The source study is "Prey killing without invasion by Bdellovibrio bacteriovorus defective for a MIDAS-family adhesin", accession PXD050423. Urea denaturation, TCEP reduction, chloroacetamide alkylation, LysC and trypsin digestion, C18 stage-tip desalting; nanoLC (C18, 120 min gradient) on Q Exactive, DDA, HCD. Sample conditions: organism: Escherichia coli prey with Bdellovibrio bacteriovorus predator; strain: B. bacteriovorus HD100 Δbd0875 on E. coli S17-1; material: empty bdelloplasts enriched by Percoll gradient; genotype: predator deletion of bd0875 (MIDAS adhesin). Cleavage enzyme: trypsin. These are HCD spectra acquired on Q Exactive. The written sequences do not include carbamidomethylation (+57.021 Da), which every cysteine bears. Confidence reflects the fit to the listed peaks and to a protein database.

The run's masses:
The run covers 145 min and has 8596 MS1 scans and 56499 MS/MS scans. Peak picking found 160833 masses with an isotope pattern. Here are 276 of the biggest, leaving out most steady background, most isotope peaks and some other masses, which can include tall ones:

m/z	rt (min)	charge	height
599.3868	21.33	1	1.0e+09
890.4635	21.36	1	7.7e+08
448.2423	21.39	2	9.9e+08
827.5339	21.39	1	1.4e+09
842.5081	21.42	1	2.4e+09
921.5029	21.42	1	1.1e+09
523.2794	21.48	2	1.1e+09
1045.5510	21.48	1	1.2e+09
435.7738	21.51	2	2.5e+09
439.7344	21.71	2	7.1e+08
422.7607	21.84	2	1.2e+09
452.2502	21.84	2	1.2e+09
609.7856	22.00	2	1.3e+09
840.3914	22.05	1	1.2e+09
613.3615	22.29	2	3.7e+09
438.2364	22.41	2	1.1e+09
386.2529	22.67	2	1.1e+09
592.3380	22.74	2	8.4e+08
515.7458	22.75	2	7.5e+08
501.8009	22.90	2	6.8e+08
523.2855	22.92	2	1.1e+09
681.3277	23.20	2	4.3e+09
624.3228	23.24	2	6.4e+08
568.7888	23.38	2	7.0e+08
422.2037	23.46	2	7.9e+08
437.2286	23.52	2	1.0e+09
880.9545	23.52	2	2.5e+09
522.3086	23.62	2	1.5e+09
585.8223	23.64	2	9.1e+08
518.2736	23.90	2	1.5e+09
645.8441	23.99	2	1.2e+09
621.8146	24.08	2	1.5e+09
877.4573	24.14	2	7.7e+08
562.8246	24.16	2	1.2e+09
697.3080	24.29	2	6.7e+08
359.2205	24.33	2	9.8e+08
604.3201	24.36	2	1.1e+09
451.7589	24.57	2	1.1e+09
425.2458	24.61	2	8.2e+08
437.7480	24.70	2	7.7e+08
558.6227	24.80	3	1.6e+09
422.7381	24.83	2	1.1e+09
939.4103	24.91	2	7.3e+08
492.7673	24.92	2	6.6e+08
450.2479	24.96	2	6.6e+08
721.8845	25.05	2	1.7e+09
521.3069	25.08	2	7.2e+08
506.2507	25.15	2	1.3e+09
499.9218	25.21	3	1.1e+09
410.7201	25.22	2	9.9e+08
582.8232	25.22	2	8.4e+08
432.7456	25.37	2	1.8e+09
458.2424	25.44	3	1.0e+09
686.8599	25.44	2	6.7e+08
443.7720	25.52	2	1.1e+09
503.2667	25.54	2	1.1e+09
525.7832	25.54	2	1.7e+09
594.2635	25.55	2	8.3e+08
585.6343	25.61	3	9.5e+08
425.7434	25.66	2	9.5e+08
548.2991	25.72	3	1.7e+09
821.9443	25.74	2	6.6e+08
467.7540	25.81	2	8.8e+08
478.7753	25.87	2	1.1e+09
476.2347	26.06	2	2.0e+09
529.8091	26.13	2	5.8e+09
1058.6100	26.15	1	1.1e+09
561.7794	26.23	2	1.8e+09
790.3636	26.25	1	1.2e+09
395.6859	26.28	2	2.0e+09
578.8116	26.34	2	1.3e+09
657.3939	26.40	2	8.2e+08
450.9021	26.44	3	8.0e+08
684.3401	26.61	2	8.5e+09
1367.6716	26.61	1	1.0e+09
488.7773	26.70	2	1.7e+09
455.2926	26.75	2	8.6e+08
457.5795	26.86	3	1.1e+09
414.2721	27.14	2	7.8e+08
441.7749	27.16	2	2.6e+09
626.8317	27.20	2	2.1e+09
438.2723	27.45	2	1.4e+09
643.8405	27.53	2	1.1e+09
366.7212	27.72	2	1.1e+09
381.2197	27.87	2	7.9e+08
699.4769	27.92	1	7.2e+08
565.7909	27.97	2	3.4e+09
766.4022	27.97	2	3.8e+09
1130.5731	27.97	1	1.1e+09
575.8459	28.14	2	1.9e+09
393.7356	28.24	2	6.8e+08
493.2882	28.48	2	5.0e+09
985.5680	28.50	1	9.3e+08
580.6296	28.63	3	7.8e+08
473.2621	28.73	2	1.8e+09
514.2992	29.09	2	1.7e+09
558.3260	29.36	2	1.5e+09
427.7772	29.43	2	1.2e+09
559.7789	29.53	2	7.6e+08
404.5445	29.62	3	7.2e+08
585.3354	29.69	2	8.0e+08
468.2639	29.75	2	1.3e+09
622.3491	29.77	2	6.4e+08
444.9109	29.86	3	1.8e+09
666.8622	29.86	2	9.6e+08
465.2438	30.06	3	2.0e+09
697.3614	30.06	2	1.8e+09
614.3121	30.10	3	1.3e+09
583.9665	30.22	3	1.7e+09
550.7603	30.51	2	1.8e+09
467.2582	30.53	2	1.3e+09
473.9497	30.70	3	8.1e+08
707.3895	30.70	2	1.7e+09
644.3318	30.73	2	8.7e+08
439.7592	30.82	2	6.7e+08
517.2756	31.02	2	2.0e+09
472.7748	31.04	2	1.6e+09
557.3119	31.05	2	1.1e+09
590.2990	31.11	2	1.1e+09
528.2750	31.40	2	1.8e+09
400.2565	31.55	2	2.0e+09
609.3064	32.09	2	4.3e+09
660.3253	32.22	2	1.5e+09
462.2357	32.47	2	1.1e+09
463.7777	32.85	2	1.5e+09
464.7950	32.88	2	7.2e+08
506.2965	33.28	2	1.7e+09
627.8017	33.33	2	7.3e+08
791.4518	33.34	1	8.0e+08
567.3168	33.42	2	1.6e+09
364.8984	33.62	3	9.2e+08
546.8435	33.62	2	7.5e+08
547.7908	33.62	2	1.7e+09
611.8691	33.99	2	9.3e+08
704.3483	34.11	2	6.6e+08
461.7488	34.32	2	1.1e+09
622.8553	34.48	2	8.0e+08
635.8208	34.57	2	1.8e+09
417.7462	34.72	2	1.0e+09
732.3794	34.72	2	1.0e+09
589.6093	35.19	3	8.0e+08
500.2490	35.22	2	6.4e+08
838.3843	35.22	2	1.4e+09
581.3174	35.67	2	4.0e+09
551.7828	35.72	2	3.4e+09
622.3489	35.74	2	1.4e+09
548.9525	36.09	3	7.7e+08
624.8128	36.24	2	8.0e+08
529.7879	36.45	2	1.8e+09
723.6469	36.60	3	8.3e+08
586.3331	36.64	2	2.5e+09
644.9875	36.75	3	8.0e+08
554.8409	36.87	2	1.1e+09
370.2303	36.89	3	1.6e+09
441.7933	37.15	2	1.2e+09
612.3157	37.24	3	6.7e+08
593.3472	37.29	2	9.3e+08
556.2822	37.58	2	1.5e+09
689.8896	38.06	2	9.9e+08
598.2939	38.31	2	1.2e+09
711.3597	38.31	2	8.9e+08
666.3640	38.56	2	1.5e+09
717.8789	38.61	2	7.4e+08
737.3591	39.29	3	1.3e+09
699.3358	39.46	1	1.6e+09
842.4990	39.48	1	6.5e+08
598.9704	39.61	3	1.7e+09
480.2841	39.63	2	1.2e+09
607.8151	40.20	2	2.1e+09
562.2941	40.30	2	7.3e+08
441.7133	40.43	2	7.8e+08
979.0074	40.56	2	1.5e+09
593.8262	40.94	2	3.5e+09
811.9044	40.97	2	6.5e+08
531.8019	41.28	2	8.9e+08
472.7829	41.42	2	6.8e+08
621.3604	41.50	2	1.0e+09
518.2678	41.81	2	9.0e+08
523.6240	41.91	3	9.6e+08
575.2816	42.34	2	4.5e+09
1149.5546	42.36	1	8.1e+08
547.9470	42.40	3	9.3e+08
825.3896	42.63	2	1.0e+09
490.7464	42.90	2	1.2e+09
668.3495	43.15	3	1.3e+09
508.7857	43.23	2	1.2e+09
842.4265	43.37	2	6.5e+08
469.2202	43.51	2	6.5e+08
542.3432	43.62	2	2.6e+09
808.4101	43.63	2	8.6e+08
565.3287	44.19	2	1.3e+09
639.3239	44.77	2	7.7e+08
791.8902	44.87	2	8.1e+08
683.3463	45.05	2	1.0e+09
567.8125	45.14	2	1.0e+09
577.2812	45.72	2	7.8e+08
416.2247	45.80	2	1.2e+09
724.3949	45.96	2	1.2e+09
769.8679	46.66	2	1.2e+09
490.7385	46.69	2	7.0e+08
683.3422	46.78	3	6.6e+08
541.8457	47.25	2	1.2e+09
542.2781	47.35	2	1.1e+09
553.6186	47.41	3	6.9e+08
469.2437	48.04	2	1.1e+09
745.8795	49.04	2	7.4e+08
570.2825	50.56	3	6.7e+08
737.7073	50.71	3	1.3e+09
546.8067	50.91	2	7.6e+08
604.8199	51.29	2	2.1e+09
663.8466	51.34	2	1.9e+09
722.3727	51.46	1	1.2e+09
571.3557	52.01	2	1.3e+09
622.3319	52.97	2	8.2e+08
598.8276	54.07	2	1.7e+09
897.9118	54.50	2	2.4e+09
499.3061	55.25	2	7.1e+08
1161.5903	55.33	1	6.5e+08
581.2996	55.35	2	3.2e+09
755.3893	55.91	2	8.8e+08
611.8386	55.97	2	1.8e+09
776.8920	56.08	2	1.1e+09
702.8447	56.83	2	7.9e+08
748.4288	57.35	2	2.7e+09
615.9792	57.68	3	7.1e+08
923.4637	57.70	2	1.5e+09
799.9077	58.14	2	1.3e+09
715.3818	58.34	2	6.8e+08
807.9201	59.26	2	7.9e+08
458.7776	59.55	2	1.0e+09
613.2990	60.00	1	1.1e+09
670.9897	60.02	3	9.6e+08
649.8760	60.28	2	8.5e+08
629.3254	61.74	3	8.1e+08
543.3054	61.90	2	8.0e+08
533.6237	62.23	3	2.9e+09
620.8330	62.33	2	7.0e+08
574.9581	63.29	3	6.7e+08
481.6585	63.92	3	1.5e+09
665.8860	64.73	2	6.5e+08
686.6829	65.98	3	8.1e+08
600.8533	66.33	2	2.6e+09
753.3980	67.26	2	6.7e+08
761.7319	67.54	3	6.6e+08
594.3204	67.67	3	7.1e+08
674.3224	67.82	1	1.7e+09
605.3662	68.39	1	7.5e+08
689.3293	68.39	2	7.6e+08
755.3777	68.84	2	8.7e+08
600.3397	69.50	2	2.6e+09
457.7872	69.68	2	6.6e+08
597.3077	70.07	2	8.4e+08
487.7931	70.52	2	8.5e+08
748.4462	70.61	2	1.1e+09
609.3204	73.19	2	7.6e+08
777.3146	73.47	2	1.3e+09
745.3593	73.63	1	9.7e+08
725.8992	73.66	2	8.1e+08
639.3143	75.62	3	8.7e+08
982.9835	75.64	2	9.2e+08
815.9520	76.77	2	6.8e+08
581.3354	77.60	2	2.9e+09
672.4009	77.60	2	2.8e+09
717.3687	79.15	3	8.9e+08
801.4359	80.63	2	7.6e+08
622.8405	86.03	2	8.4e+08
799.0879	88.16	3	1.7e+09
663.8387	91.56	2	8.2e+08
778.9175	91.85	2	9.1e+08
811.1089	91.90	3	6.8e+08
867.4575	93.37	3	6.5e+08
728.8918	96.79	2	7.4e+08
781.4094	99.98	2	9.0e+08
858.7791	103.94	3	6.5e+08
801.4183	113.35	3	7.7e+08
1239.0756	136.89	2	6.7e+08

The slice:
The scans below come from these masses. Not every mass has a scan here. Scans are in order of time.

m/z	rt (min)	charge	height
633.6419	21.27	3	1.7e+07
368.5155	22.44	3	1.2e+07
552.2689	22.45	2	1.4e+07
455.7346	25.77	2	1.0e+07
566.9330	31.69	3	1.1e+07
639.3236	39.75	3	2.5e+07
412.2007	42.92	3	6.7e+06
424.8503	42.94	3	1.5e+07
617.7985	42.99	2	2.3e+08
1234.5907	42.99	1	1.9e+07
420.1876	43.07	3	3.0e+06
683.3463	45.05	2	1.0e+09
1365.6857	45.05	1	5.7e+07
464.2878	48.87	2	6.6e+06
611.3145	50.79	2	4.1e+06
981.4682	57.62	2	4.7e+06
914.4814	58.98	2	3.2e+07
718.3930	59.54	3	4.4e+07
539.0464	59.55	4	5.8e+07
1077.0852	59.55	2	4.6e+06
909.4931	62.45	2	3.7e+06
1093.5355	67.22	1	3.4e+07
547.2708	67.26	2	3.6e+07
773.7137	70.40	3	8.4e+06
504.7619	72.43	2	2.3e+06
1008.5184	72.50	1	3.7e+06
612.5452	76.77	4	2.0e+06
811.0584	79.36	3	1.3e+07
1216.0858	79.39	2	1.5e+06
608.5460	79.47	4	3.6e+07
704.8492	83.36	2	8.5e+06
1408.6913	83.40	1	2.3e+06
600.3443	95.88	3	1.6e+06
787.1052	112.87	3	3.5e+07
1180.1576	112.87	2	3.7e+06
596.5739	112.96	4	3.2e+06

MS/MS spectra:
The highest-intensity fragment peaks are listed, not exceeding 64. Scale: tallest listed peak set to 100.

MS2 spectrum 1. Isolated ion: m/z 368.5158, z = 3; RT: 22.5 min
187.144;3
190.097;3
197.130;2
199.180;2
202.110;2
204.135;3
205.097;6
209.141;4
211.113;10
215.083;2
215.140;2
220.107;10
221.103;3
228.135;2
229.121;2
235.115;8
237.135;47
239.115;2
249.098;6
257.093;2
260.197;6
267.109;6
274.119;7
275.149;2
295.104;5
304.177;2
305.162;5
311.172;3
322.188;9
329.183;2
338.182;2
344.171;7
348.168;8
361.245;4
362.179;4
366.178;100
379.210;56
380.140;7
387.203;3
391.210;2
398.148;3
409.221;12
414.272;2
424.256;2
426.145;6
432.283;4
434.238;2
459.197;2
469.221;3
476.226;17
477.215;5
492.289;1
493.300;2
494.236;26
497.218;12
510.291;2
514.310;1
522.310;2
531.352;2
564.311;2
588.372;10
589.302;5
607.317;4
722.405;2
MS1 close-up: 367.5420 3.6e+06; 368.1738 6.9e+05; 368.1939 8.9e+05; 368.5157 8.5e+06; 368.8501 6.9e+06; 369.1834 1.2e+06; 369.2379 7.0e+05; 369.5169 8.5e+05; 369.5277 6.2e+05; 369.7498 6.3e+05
Assigned peaks: b3 (366.178) | y3 (379.210) | b2 (237.135) | y4 (494.236) | y4-H2O (476.226) | b4 (497.218) | y2 (322.188) | b3-H2O (348.168) | internal-HEM-H2O (380.140) | internal-HE (267.109) | internal-GF (205.097) | internal-HE-H2O (249.098) | y4-NH3 (477.215) | y2-NH3 (305.162) | a2 (209.141) | y5 (607.317) | y3-NH3 (362.179) | a4 (469.221) | internal-HEM (398.148) | a3 (338.182) | y2-H2O (304.177) | internal-LD (229.121) | internal-HE-CO (239.115)
Shortlist: {"VHEMLDGFR": "secure"}

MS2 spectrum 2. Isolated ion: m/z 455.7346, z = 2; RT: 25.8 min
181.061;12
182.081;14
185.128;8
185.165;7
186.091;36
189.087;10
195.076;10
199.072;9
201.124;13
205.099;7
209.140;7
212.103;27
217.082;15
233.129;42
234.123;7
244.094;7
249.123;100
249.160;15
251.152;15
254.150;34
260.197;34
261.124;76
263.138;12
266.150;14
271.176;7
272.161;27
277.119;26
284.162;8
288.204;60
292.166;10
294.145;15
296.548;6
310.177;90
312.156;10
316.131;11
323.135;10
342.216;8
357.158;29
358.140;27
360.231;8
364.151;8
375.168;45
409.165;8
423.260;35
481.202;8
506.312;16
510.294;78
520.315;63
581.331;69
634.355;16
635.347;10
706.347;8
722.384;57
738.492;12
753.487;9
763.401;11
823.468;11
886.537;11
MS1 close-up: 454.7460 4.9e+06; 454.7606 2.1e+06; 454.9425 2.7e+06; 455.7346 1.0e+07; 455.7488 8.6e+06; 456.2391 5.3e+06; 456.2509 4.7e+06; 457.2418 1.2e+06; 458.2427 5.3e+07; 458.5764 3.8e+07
Assigned peaks: a2 (249.123) | y4 (520.315) | internal-NPY (375.168) | y3 (423.260) | y2 (260.197) | b2 (277.119) | y5 (634.355) | y6 (763.401)
Shortlist: {"FENPYLK": "probable"}

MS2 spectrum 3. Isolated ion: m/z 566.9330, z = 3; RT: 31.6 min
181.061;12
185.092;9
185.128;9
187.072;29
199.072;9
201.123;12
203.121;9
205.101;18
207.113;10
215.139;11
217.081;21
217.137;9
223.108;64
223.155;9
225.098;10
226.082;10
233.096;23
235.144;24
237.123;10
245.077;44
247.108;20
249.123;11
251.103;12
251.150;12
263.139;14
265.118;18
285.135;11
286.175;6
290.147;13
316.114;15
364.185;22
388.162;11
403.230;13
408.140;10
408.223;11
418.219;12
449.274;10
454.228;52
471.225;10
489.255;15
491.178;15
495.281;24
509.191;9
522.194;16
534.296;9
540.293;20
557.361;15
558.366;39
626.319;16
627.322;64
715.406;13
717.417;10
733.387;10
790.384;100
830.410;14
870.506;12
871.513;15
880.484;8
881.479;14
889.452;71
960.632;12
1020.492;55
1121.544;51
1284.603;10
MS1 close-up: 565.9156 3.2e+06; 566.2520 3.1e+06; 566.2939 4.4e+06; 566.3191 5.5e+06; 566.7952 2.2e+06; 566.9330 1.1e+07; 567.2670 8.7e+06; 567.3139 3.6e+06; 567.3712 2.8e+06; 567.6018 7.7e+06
Assigned peaks: y6 (790.384) | y7 (889.452) | y5 (627.322) | y8 (1020.492) | y9 (1121.544) | y4 (540.293) | internal-ADE (316.114) | y3 (403.230) | y2 (290.147) | internal-YSH (388.162) | internal-DEY (408.140) | y10 (1284.603) | internal-DEYT (509.191)
Shortlist: {"VADEYTMVYSHIDR": "secure"}

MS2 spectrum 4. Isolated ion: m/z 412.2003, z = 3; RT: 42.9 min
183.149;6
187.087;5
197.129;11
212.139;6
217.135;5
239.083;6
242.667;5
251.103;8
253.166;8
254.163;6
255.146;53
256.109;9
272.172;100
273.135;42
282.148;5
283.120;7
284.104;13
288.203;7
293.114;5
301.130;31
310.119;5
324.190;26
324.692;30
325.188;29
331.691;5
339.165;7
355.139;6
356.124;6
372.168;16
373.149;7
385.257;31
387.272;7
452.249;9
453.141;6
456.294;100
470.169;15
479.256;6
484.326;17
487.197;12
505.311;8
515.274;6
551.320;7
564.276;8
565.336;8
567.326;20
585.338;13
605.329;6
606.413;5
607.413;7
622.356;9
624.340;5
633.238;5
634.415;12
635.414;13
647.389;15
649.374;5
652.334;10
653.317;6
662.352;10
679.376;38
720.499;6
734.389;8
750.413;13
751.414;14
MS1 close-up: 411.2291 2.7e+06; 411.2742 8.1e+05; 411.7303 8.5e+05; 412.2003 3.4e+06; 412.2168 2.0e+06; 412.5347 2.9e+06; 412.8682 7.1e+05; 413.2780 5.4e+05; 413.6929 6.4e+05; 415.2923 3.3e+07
Assigned peaks: y4 (456.294) | y2 (272.172) | y2-NH3 (255.146) | a2 (273.135) | b2 (301.130) | y3 (385.257) | y5-H2O (567.326) | b3 (372.168) | b4-NH3 (470.169) | y5 (585.338) | b2-NH3 (284.104) | b4 (487.197) | internal-WAD (373.149) | b2-H2O (283.120) | y2-H2O (254.163) | b3-NH3 (355.139) | internal-YE (293.114) | b5-NH3 (633.238)
Shortlist: {"NWADYEALPR": "secure"}

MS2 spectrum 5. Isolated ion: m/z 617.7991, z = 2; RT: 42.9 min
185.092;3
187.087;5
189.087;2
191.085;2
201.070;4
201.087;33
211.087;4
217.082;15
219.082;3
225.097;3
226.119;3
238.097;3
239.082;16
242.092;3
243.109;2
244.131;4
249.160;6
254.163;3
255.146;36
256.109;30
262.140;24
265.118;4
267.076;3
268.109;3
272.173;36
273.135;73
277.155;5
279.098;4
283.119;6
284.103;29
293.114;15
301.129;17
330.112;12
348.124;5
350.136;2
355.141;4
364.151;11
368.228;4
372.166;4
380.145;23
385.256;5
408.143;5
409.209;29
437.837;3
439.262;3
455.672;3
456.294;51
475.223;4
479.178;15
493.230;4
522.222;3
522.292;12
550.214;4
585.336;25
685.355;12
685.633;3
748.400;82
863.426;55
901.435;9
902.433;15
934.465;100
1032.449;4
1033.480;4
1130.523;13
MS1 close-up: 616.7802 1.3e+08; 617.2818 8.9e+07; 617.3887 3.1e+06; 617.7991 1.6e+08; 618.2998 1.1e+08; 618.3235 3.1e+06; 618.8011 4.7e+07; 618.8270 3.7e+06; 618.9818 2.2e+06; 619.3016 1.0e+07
The same neutral mass as scan 4, in a different charge state and at about the same time. Shared peaks include that scan's b2, b3, y2, y3, y4 and y5.
Assigned peaks: y8 (934.465) | y6 (748.400) | a2 (273.135) | y7 (863.426) | y4 (456.294) | y2 (272.173) | y2-NH3 (255.146) | b2-NH3 (284.103) | y5 (585.336) | b2 (301.129) | internal-ADYE (479.178) | internal-YE (293.114) | internal-YEA (364.151) | b2-H2O (283.119) | y3 (385.256) | internal-DYE (408.143) | b3 (372.166) | b3-NH3 (355.141) | y3-NH3 (368.228) | internal-DY (279.098) | internal-YE-CO (265.118) | y2-H2O (254.163) | internal-ADY (350.136)
Shortlist: {"NWADYEALPR": "secure"}
Likely co-fragmented peptide: AEMSEYLFDK [z=2] - b2 (201.087) | y2 (262.140) | y3 (409.209) | y4 (522.292) | y5 (685.355) | y7 (901.435)

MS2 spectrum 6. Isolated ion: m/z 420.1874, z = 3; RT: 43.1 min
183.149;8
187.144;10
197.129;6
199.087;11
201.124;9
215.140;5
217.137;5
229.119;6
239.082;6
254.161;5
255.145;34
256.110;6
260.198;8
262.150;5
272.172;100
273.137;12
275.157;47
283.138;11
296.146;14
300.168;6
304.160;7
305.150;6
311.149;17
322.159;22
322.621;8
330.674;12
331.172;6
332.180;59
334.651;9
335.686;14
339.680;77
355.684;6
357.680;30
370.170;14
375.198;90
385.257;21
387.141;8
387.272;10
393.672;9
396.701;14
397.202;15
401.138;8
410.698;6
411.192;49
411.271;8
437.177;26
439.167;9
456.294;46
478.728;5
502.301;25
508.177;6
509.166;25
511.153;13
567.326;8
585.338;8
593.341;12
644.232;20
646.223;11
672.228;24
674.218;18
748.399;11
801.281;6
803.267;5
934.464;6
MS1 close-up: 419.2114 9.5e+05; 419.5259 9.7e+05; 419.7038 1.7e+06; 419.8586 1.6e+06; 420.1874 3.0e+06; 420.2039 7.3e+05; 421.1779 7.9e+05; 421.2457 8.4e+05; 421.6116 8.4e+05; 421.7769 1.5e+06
Relative to scan 5, this peptide measures about 23.96 Da heavier. Recurring here: scan 5's y2, y3, y4, y5 and y6.
Assigned peaks: y2 (272.172) | y4 (456.294) | y2-NH3 (255.145) | y3 (385.257) | b5 (674.218) | b4 (511.153) | a2 (273.137) | a5 (646.223) | y6 (748.399) | y5 (585.338) | y5-H2O (567.326) | b6 (803.267) | y2-H2O (254.161)
Shortlist: {"NWADYEALPR + an aluminium ion in place of three protons (+23.958 Da) (site open)": "probable"}

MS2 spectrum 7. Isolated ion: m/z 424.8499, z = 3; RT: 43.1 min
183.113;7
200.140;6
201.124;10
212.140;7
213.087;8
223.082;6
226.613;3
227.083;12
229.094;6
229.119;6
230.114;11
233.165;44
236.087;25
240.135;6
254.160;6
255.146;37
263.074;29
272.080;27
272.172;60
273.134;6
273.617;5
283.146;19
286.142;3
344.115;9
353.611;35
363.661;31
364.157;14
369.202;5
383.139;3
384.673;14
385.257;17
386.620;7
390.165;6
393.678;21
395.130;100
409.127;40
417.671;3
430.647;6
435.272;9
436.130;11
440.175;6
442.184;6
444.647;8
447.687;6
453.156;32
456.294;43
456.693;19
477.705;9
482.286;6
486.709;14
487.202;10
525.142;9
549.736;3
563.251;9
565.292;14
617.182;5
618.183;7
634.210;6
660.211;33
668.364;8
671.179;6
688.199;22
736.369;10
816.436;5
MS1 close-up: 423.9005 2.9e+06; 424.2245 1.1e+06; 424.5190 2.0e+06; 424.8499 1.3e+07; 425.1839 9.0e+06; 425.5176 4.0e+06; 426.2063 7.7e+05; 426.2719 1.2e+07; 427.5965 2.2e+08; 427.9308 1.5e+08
Relative to scan 5, this peptide measures about 37.94 Da heavier. Shared peaks include that scan's y2, y3 and y4.
Assigned peaks: y2 (272.172) | y4 (456.294) | y2-NH3 (255.146) | a5 (660.211) | b5 (688.199) | y3 (385.257) | y8(2+) (486.709) | b4 (525.142) | y8-H2O(2+) (477.705) | y2-H2O (254.160) | a2 (273.134) | y7-H2O(2+) (442.184) | b5-NH3 (671.179)
Shortlist: {"NWADYEALPR and a calcium ion in place of two protons (+37.947 Da), position not fixed by the fragments": "probable"}

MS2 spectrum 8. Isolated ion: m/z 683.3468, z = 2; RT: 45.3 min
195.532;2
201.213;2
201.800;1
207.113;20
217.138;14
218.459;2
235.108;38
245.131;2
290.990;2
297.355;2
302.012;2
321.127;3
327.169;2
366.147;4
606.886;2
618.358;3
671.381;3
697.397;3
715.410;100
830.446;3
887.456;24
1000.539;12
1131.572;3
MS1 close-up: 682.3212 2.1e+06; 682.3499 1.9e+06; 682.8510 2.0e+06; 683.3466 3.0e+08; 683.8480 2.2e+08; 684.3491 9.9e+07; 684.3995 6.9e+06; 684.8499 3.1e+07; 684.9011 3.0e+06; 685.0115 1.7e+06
Assigned peaks: y7 (715.410) | b2 (235.108) | y9 (887.456) | a2 (207.113) | internal-MI-CO (217.138) | y10 (1000.539) | b3 (366.147) | y11 (1131.572) | y8 (830.446) | y7-H2O (697.397) | y6 (618.358) | internal-MI (245.131)
Shortlist: {"YAMIGDPTGALTR": "secure"}

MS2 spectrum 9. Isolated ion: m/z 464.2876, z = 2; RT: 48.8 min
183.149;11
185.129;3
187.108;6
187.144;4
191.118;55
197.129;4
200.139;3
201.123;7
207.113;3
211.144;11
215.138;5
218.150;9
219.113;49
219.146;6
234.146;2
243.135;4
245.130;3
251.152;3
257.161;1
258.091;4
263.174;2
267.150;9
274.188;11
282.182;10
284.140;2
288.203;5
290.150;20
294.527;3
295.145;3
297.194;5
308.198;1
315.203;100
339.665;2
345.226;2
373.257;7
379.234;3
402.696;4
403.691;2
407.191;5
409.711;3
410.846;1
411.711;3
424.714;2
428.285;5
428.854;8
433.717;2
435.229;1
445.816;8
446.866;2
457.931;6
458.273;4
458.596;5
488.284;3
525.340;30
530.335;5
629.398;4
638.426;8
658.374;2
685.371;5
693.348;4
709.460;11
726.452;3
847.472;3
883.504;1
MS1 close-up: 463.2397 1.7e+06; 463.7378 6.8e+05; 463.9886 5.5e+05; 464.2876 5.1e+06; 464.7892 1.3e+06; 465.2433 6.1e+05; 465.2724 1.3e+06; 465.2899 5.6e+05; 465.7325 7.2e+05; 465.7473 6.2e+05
Assigned peaks: y3 (315.203) | a2 (191.118) | b2 (219.113) | y5 (525.340) | b3 (290.150) | internal-LP (211.144) | y7 (709.460) | internal-LP-CO (183.149) | internal-ALP (282.182) | y2 (218.150) | y6 (638.426) | y2-NH3 (201.123) | y3-H2O (297.194) | y4 (428.285) | y2-H2O (200.139) | internal-AL (185.129) | internal-PLPA (379.234) | y5(2+) (263.174) | internal-PLP (308.198)
Shortlist: {"AFALPLPAK": "secure"}

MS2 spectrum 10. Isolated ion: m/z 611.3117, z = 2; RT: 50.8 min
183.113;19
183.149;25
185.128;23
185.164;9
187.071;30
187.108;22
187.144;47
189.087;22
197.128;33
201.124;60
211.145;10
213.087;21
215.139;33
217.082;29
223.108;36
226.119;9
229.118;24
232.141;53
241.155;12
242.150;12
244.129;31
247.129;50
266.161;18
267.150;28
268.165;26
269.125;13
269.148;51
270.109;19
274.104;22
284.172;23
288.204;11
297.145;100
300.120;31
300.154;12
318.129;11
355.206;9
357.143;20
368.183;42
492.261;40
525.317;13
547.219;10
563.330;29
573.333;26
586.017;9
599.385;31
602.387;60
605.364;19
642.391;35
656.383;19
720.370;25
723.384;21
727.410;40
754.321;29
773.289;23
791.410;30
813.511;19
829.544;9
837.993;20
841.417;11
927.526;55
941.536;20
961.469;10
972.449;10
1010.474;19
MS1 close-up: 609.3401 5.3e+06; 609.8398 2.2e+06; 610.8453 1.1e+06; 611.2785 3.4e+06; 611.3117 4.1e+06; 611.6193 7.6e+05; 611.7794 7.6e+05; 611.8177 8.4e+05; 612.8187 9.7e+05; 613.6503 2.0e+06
Assigned peaks: y2 (232.141) | y7-CH4SO (727.410) | b3-H2O (300.120) | y7 (791.410) | b2 (217.082) | y5 (573.333) | y6 (720.370) | a2 (189.087) | y9-CH4SO (941.536) | b3 (318.129)
Shortlist: {"SETLAM[Oxidation]IIDGR": "probable"}

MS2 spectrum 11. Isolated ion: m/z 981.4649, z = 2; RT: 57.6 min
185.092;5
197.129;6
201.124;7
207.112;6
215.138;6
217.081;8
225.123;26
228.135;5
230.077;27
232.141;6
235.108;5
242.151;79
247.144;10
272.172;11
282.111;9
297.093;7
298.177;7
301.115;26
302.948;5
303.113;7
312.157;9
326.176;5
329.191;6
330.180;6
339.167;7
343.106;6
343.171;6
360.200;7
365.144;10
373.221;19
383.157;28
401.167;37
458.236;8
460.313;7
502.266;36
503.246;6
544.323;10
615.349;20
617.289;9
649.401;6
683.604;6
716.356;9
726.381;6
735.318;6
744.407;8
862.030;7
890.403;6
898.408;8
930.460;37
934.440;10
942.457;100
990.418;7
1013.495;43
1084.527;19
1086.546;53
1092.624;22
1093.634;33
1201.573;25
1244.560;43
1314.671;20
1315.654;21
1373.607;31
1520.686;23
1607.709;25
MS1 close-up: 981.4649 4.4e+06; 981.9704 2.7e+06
Assigned peaks: y8 (942.457) | b2 (242.151) | y9 (1013.495) | y11 (1244.560) | y4 (502.266) | y12 (1373.607) | b2-NH3 (225.123) | y14 (1607.709) | y13 (1520.686) | y10 (1084.527) | y3 (373.221) | y2 (272.172) | y6 (716.356) | y5 (617.289) | internal-CAA (303.113) | internal-IS (201.124) | internal-SF-CO (207.112) | internal-SF (235.108)
Shortlist: {"LQISFECAAPEVDETPR": "secure"}

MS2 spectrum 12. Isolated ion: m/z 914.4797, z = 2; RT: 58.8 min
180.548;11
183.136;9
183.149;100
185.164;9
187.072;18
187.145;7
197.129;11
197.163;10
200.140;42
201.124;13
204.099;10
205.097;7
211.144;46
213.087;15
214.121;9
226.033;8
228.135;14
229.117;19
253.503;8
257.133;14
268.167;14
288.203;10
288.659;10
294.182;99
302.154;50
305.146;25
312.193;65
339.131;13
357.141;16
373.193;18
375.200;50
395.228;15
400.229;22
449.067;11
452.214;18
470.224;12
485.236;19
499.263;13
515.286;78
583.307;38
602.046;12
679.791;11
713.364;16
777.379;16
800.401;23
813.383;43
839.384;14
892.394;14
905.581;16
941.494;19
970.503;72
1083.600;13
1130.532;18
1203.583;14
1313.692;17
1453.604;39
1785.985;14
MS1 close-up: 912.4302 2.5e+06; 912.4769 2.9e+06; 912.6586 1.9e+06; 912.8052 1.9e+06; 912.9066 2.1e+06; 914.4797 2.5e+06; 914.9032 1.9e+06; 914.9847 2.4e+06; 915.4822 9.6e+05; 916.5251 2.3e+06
Assigned peaks: internal-TPI-H2O (294.182) | y5 (515.286) | b10 (970.503) | internal-TPI (312.193) | b3 (302.154) | y3 (305.146) | y4-H2O (400.229) | y2-NH3 (187.072) | b4 (373.193) | b13 (1313.692) | internal-PDGS (357.141) | b7 (713.364) | b11 (1083.600) | internal-PDGSI (470.224) | y2 (204.099)
Shortlist: {"GLMAKPDGSIIETPITAN": "probable"}

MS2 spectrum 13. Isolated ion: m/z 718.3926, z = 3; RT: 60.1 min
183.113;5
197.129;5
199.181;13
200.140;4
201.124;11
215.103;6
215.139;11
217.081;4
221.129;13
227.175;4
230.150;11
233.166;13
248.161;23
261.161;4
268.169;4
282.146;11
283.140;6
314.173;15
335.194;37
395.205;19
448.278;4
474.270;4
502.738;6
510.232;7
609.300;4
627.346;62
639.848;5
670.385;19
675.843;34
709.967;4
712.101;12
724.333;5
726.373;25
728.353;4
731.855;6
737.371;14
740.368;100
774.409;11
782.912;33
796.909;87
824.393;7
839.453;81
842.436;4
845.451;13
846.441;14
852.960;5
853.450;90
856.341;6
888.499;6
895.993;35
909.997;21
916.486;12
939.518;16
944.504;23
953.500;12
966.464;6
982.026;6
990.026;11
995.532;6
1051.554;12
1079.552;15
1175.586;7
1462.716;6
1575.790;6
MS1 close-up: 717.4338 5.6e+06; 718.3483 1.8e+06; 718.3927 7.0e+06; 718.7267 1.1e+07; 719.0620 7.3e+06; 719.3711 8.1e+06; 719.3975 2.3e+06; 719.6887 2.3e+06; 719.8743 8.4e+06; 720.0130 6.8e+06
Assigned peaks: b12(2+) (740.368) | b14(2+) (853.450) | b13(2+) (796.909) | b5 (627.346) | y3 (335.194) | b11(2+) (675.843) | b16-H2O(2+) (944.504) | y2 (248.161) | b15(2+) (909.997) | b5(2+) (314.173) | b9 (1079.552) | a2 (199.181) | b7 (845.451) | a9 (1051.554) | b16(2+) (953.500) | b8 (916.486) | internal-IS (201.124) | y2-H2O (230.150) | b6 (774.409) | a8 (888.499) | b17-NH3(2+) (995.532) | b13-NH3 (1575.790) | b12-NH3(2+) (731.855) | b12-NH3 (1462.716) | internal-IS-H2O (183.113) | b2 (227.175) | y4 (448.278)
Shortlist: {"LLREDFAAYRDELIISTK": "secure"}

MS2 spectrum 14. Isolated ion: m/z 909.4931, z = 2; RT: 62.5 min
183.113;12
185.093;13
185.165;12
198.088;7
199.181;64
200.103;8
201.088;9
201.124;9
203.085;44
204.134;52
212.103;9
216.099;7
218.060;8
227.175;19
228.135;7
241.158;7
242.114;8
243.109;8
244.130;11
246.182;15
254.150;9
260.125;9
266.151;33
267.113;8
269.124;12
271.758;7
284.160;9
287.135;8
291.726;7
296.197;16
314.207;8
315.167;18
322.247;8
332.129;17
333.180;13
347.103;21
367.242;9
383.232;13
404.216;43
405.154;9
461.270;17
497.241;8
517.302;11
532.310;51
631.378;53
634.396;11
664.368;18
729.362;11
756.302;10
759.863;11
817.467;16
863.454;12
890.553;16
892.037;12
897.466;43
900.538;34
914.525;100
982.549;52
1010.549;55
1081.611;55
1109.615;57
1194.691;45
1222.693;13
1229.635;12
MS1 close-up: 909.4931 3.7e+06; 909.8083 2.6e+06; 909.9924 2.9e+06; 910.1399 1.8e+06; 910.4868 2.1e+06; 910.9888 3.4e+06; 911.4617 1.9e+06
Assigned peaks: a2 (199.181) | y2 (204.134) | y4 (404.216) | b2 (227.175) | y6 (664.368) | y3-H2O (315.167) | b3-H2O (296.197) | y3 (333.180) | internal-ATN-H2O (269.124) | y8 (863.454) | y5 (517.302) | internal-SAT (260.125) | b3 (314.207) | internal-ATN (287.135) | internal-SAT-H2O (242.114)
Shortlist: {"IISATNQNLAQFIAEGK": "secure"}

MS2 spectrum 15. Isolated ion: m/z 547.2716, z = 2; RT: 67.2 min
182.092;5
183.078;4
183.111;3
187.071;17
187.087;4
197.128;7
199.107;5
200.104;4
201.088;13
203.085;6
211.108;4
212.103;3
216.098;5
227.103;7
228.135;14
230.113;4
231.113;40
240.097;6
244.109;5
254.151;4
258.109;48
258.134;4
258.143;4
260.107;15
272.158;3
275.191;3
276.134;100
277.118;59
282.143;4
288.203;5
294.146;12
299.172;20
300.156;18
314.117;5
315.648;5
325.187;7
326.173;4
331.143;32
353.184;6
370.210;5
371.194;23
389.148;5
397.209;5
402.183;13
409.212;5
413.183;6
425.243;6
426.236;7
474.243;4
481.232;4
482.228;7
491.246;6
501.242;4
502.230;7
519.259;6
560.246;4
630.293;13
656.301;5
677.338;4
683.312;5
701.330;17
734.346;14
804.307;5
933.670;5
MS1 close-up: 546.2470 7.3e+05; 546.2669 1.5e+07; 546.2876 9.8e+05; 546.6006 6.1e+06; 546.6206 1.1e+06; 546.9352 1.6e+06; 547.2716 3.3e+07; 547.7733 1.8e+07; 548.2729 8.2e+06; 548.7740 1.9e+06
Assigned peaks: y2-H2O (276.134) | y2-NH3 (277.118) | internal-GEA (258.109) | internal-AMQ (331.143) | b4 (371.194) | internal-QAV (299.172) | b3 (300.156) | b7 (701.330) | internal-AMQA (402.183) | b6 (630.293) | y2 (294.146) | b5 (502.230) | b4-H2O (353.184) | internal-GEA-H2O (240.097) | internal-GEAM (389.148) | b3-H2O (282.143) | a5 (474.243) | a3 (272.158)
Shortlist: {"LGEAMQAVQF": "secure"}

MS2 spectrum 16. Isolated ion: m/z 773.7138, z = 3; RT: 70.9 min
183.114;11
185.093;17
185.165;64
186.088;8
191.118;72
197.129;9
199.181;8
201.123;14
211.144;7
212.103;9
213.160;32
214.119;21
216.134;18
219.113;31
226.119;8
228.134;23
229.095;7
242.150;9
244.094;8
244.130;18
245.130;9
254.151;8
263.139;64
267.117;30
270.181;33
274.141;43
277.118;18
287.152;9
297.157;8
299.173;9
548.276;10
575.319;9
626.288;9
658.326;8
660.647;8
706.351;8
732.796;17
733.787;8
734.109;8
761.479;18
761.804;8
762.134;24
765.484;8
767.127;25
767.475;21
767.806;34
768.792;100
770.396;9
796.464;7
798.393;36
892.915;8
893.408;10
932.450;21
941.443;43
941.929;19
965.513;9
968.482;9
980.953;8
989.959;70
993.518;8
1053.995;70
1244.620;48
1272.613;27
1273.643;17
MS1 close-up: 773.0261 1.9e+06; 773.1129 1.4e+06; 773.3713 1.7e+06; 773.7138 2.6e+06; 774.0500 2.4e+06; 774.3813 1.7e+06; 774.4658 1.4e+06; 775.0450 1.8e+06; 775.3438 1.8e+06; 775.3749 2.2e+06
Assigned peaks: y20(2+) (1053.995) | y18(2+) (989.959) | a2 (185.165) | y17(2+) (941.443) | b3 (270.181) | b2 (213.160) | internal-VGA (228.134) | y17-H2O(2+) (932.450) | y5 (575.319) | y9 (965.513) | internal-EGG (244.094) | y18-H2O(2+) (980.953) | internal-GAP (226.119) | y16(2+) (892.915)
Shortlist: {"LVGAPPGYVGYEEGGYLTEAVR plus a sodium ion in place of a proton (+21.982 Da), site not determined": "uncertain"}

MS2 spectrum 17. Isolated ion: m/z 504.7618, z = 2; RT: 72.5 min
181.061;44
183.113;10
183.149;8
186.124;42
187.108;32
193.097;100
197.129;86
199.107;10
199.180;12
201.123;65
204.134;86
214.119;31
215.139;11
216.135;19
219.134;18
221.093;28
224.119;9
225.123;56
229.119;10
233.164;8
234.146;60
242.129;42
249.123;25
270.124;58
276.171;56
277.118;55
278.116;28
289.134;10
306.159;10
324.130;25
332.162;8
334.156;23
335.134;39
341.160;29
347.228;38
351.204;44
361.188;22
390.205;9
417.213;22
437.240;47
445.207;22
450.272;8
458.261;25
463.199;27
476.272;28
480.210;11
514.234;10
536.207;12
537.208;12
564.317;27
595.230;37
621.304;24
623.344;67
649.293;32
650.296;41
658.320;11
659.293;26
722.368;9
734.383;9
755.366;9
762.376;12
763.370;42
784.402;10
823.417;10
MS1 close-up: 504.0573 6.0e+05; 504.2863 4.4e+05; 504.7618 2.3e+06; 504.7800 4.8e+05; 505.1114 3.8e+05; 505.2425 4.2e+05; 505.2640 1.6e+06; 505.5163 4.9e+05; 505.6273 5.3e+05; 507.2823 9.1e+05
Assigned peaks: y2 (204.134) | a2 (197.129) | b2 (225.123) | y3 (351.204) | y2-H2O (186.124) | internal-GYN (335.134) | y2-NH3 (187.108) | y5 (564.317) | a4 (417.213) | internal-NVF (361.188) | b4 (445.207) | b6 (658.320) | y7 (784.402) | y4 (450.272)
Shortlist: {"[Gln->pyro-Glu]-QLGYNVFKG": "secure"}

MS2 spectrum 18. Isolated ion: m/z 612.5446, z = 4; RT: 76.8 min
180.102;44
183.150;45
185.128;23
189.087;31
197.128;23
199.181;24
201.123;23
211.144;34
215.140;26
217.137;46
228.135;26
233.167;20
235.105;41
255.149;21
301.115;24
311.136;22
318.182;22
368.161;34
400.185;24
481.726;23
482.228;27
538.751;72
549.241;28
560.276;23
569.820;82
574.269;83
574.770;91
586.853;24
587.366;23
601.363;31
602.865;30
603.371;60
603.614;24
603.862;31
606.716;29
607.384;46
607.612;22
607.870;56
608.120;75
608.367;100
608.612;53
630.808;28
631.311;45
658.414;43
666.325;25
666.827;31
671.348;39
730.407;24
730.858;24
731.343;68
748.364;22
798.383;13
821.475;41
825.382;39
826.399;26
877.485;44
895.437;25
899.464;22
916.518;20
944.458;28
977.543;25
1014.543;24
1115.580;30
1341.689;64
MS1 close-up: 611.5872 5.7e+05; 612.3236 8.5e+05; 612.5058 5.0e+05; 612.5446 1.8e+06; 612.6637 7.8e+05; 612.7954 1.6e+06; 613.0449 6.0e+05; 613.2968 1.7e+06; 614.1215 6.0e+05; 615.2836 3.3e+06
Assigned peaks: y11 (1341.689) | a2 (217.137) | y7 (877.485) | y11(2+) (671.348) | y5 (601.363) | y9 (1115.580) | y6 (730.407) | y8 (1014.543)
Shortlist: {"IMWVM[Oxidation]YEHPETHFEELALR": "favoured", "IM[Oxidation]WVMYEHPETHFEELALR": "outside chance"}
Localization is not certain.

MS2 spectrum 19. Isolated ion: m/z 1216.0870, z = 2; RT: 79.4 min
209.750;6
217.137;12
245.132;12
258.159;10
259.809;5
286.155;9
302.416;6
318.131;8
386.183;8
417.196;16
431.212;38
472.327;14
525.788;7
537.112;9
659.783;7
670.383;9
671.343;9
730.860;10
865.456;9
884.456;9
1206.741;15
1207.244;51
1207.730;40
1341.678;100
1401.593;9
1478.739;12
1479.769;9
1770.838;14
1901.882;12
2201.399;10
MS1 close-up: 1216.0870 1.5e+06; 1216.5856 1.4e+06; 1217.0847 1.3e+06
Assigned peaks: y11 (1341.678) | b3 (431.212) | internal-MWV (417.196) | y4 (472.327) | y14 (1770.838) | a2 (217.137) | y12 (1478.739) | b2 (245.132) | y15 (1901.882) | internal-WV-CO (258.159) | y12-H2O(2+) (730.860) | y11(2+) (671.343) | internal-WV (286.155) | internal-THF (386.183)
Shortlist: {"IMWVMYEHPETHFEELALR": "probable"}

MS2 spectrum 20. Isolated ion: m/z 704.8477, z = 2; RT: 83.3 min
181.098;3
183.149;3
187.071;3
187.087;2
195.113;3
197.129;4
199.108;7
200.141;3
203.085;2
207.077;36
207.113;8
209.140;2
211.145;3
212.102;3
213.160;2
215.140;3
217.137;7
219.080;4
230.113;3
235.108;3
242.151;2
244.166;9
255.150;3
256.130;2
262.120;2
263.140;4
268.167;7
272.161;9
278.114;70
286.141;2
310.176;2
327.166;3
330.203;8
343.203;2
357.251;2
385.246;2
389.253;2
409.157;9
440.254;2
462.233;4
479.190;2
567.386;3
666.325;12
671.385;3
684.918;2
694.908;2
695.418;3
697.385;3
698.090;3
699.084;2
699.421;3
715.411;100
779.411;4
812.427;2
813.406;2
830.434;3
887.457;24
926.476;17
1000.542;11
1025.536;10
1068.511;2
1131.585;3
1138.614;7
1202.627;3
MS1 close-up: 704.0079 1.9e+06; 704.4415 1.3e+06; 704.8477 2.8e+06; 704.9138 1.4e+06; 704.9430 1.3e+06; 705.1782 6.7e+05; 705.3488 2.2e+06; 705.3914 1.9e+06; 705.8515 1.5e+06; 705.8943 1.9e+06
Against scan 8, the neutral mass is about 43.00 Da heavier. Shared peaks include that scan's y7, y8, y9, y10 and y11. Shifted by that mass: that scan's b2 to 278.114, b3 to 409.157.
Assigned peaks: y7 (715.411) | b2 (278.114) | b1 (207.077) | y9 (887.457) | y10 (1000.542) | b3 (409.157) | internal-PT (199.108) | internal-LT-H2O (197.129) | y8 (830.434) | y11 (1131.585) | internal-LT (215.140) | internal-PT-H2O (181.098) | internal-TGA (230.113) | internal-TGA-H2O (212.102) | internal-PTGA (327.166) | y12 (1202.627) | internal-IGD (286.141) | internal-GAL (242.151) | internal-PTG (256.130) | y8-H2O (812.427) | internal-PTGAL (440.254) | y8-NH3 (813.406) | y3 (389.253) | internal-AM (203.085)
Shortlist: {"[Carbamyl]-YAMIGDPTGALTR": "probable"}

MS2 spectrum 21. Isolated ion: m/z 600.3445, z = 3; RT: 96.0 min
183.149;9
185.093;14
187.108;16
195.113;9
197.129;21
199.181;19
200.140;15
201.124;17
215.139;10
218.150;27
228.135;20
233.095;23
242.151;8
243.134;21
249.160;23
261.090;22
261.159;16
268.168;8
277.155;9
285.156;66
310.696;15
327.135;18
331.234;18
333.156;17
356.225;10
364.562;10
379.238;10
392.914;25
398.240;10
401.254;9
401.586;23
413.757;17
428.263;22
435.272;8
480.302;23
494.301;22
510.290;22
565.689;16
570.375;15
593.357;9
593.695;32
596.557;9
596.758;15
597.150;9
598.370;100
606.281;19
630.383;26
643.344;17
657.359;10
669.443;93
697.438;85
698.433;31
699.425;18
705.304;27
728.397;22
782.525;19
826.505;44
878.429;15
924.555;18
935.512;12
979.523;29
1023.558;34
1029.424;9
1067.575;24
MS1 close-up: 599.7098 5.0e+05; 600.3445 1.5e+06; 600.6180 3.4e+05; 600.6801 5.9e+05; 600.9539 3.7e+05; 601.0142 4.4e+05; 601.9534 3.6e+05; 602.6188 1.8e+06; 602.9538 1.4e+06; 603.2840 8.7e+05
Assigned peaks: b6 (598.370) | a7 (669.443) | b7 (697.438) | y2 (218.150) | b4 (428.263) | y6 (728.397) | y4 (494.301) | internal-GIG (228.135) | y3 (331.234) | b9 (924.555) | y2-NH3 (201.124) | internal-NFA (333.156) | y2-H2O (200.140) | a6 (570.375) | y5 (657.359)
Shortlist: {"RTLGIGVINFAYYLAK": "secure"}

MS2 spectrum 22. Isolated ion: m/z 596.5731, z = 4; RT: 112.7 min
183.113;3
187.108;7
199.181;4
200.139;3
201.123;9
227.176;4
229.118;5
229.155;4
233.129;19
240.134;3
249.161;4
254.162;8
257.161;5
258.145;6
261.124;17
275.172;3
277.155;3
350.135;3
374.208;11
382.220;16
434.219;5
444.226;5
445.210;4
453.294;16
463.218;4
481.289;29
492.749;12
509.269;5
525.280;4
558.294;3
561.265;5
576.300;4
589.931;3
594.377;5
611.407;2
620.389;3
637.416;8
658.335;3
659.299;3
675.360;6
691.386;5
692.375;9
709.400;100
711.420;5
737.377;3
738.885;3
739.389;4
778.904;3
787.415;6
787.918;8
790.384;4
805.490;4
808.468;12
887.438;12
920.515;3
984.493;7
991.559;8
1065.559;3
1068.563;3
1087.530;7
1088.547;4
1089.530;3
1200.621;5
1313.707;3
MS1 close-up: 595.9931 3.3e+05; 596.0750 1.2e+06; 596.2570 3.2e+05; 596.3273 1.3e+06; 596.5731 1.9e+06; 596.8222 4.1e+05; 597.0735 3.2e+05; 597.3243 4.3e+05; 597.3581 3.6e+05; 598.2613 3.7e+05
Assigned peaks: b6 (709.400) | b4 (481.289) | internal-PY-CO (233.129) | internal-PY (261.124) | a4 (453.294) | b3 (382.220) | y8-H2O(2+) (492.749) | b7 (808.468) | internal-PYL (374.208) | internal-LS (201.123) | b6-NH3 (692.375) | b2 (254.162) | y2-NH3 (258.145) | internal-LD (229.118) | b5 (594.377) | y4 (509.269) | b12(2+) (691.386) | y2-H2O (257.161) | internal-LL-CO (199.181) | internal-YL-CO (249.161) | internal-LL (227.176) | y7(2+) (445.210) | y2 (275.172) | y9 (1089.530) | y11(2+) (658.335) | y18(2+) (1065.559) | b9 (1068.563) | internal-YL (277.155) | internal-LS-H2O (183.113)
Shortlist: {"RPQVLDVPYLLSIQLDSFQK + an aluminium ion in place of three protons (+23.958 Da) (site open)": "probable"}

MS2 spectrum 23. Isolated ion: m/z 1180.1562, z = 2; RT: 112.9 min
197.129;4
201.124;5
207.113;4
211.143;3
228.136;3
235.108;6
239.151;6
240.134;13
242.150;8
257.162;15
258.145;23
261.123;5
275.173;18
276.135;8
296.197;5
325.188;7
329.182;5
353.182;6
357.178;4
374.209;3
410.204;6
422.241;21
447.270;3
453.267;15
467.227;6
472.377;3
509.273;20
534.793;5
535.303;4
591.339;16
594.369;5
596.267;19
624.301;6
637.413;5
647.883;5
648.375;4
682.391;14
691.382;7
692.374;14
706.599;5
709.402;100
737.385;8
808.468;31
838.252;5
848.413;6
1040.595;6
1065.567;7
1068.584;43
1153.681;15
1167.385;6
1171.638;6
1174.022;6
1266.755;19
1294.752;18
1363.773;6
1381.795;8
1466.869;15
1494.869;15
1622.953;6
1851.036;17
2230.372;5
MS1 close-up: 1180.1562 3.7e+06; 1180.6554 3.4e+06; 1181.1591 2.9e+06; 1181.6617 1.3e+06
Compared with scan 22, this peptide measures about 23.97 Da lighter. The peaks in common include scan 22's b5, b6, b7, b9, y2 and y4. Shifted by that mass: scan 22's y9 to 1065.567.
Assigned peaks: b6 (709.402) | b9 (1068.584) | b7 (808.468) | y2-NH3 (258.145) | y3 (422.241) | y4 (509.273) | a11 (1266.755) | y2 (275.173) | b11 (1294.752) | b16 (1851.036) | b10(2+) (591.339) | b13 (1494.869) | y2-H2O (257.162) | a13 (1466.869) | b6-NH3 (692.374) | b12-H2O(2+) (682.391) | b12 (1381.795) | internal-FQ (276.135) | internal-IQ (242.150) | y6 (737.385) | y9 (1065.567) | internal-PQV (325.188) | internal-SF (235.108) | parent-NH3(2+) (1171.638) | y7-NH3 (848.413) | a9 (1040.595) | b12-H2O (1363.773) | y5 (624.301) | b14 (1622.953) | b5 (594.369) | internal-SIQ (329.182) | internal-LS (201.124) | b11(2+) (647.883) | internal-PY (261.123) | internal-QLD (357.178) | internal-VP (197.129) | internal-SF-CO (207.113) | internal-PYL (374.209) | internal-QV (228.136)
Shortlist: {"RPQVLDVPYLLSIQLDSFQK": "secure"}

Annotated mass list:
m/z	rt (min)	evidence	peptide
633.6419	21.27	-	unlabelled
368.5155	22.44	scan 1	VHEMLDGFR
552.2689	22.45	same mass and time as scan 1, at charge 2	VHEMLDGFR
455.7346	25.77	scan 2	FENPYLK
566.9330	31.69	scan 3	VADEYTMVYSHIDR
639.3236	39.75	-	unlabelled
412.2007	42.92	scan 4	NWADYEALPR
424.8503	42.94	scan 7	NWADYEALPR and a calcium ion in place of two protons (+37.947 Da), position not fixed by the fragments
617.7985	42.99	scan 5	NWADYEALPR
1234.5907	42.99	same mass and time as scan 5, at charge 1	NWADYEALPR
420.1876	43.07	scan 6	NWADYEALPR plus an aluminium ion in place of three protons (+23.958 Da), site not determined
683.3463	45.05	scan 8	YAMIGDPTGALTR
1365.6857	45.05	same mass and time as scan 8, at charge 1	YAMIGDPTGALTR
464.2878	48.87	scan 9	AFALPLPAK
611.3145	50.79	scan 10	SETLAM[Oxidation]IIDGR
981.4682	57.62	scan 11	LQISFECAAPEVDETPR
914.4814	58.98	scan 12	GLMAKPDGSIIETPITAN
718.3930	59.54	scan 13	LLREDFAAYRDELIISTK
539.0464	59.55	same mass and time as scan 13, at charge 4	LLREDFAAYRDELIISTK
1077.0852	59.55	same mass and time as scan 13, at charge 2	LLREDFAAYRDELIISTK
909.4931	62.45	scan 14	IISATNQNLAQFIAEGK
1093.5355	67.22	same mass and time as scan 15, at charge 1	LGEAMQAVQF
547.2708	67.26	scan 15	LGEAMQAVQF
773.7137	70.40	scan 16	LVGAPPGYVGYEEGGYLTEAVR with a sodium ion in place of a proton (+21.982 Da) (unlocalised) (only a guess)
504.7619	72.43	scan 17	[Gln->pyro-Glu]-QLGYNVFKG
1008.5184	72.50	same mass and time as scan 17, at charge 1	[Gln->pyro-Glu]-QLGYNVFKG
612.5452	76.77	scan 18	IMWVM[Oxidation]YEHPETHFEELALR (site uncertain)
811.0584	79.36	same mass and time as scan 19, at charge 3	IMWVMYEHPETHFEELALR
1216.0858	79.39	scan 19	IMWVMYEHPETHFEELALR
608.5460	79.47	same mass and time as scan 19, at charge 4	IMWVMYEHPETHFEELALR
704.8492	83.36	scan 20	[Carbamyl]-YAMIGDPTGALTR
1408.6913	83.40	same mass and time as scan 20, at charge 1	[Carbamyl]-YAMIGDPTGALTR
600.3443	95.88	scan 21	RTLGIGVINFAYYLAK
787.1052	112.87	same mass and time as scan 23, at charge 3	RPQVLDVPYLLSIQLDSFQK
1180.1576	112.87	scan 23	RPQVLDVPYLLSIQLDSFQK
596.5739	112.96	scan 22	RPQVLDVPYLLSIQLDSFQK, carrying an aluminium ion in place of three protons (+23.958 Da) at an undetermined site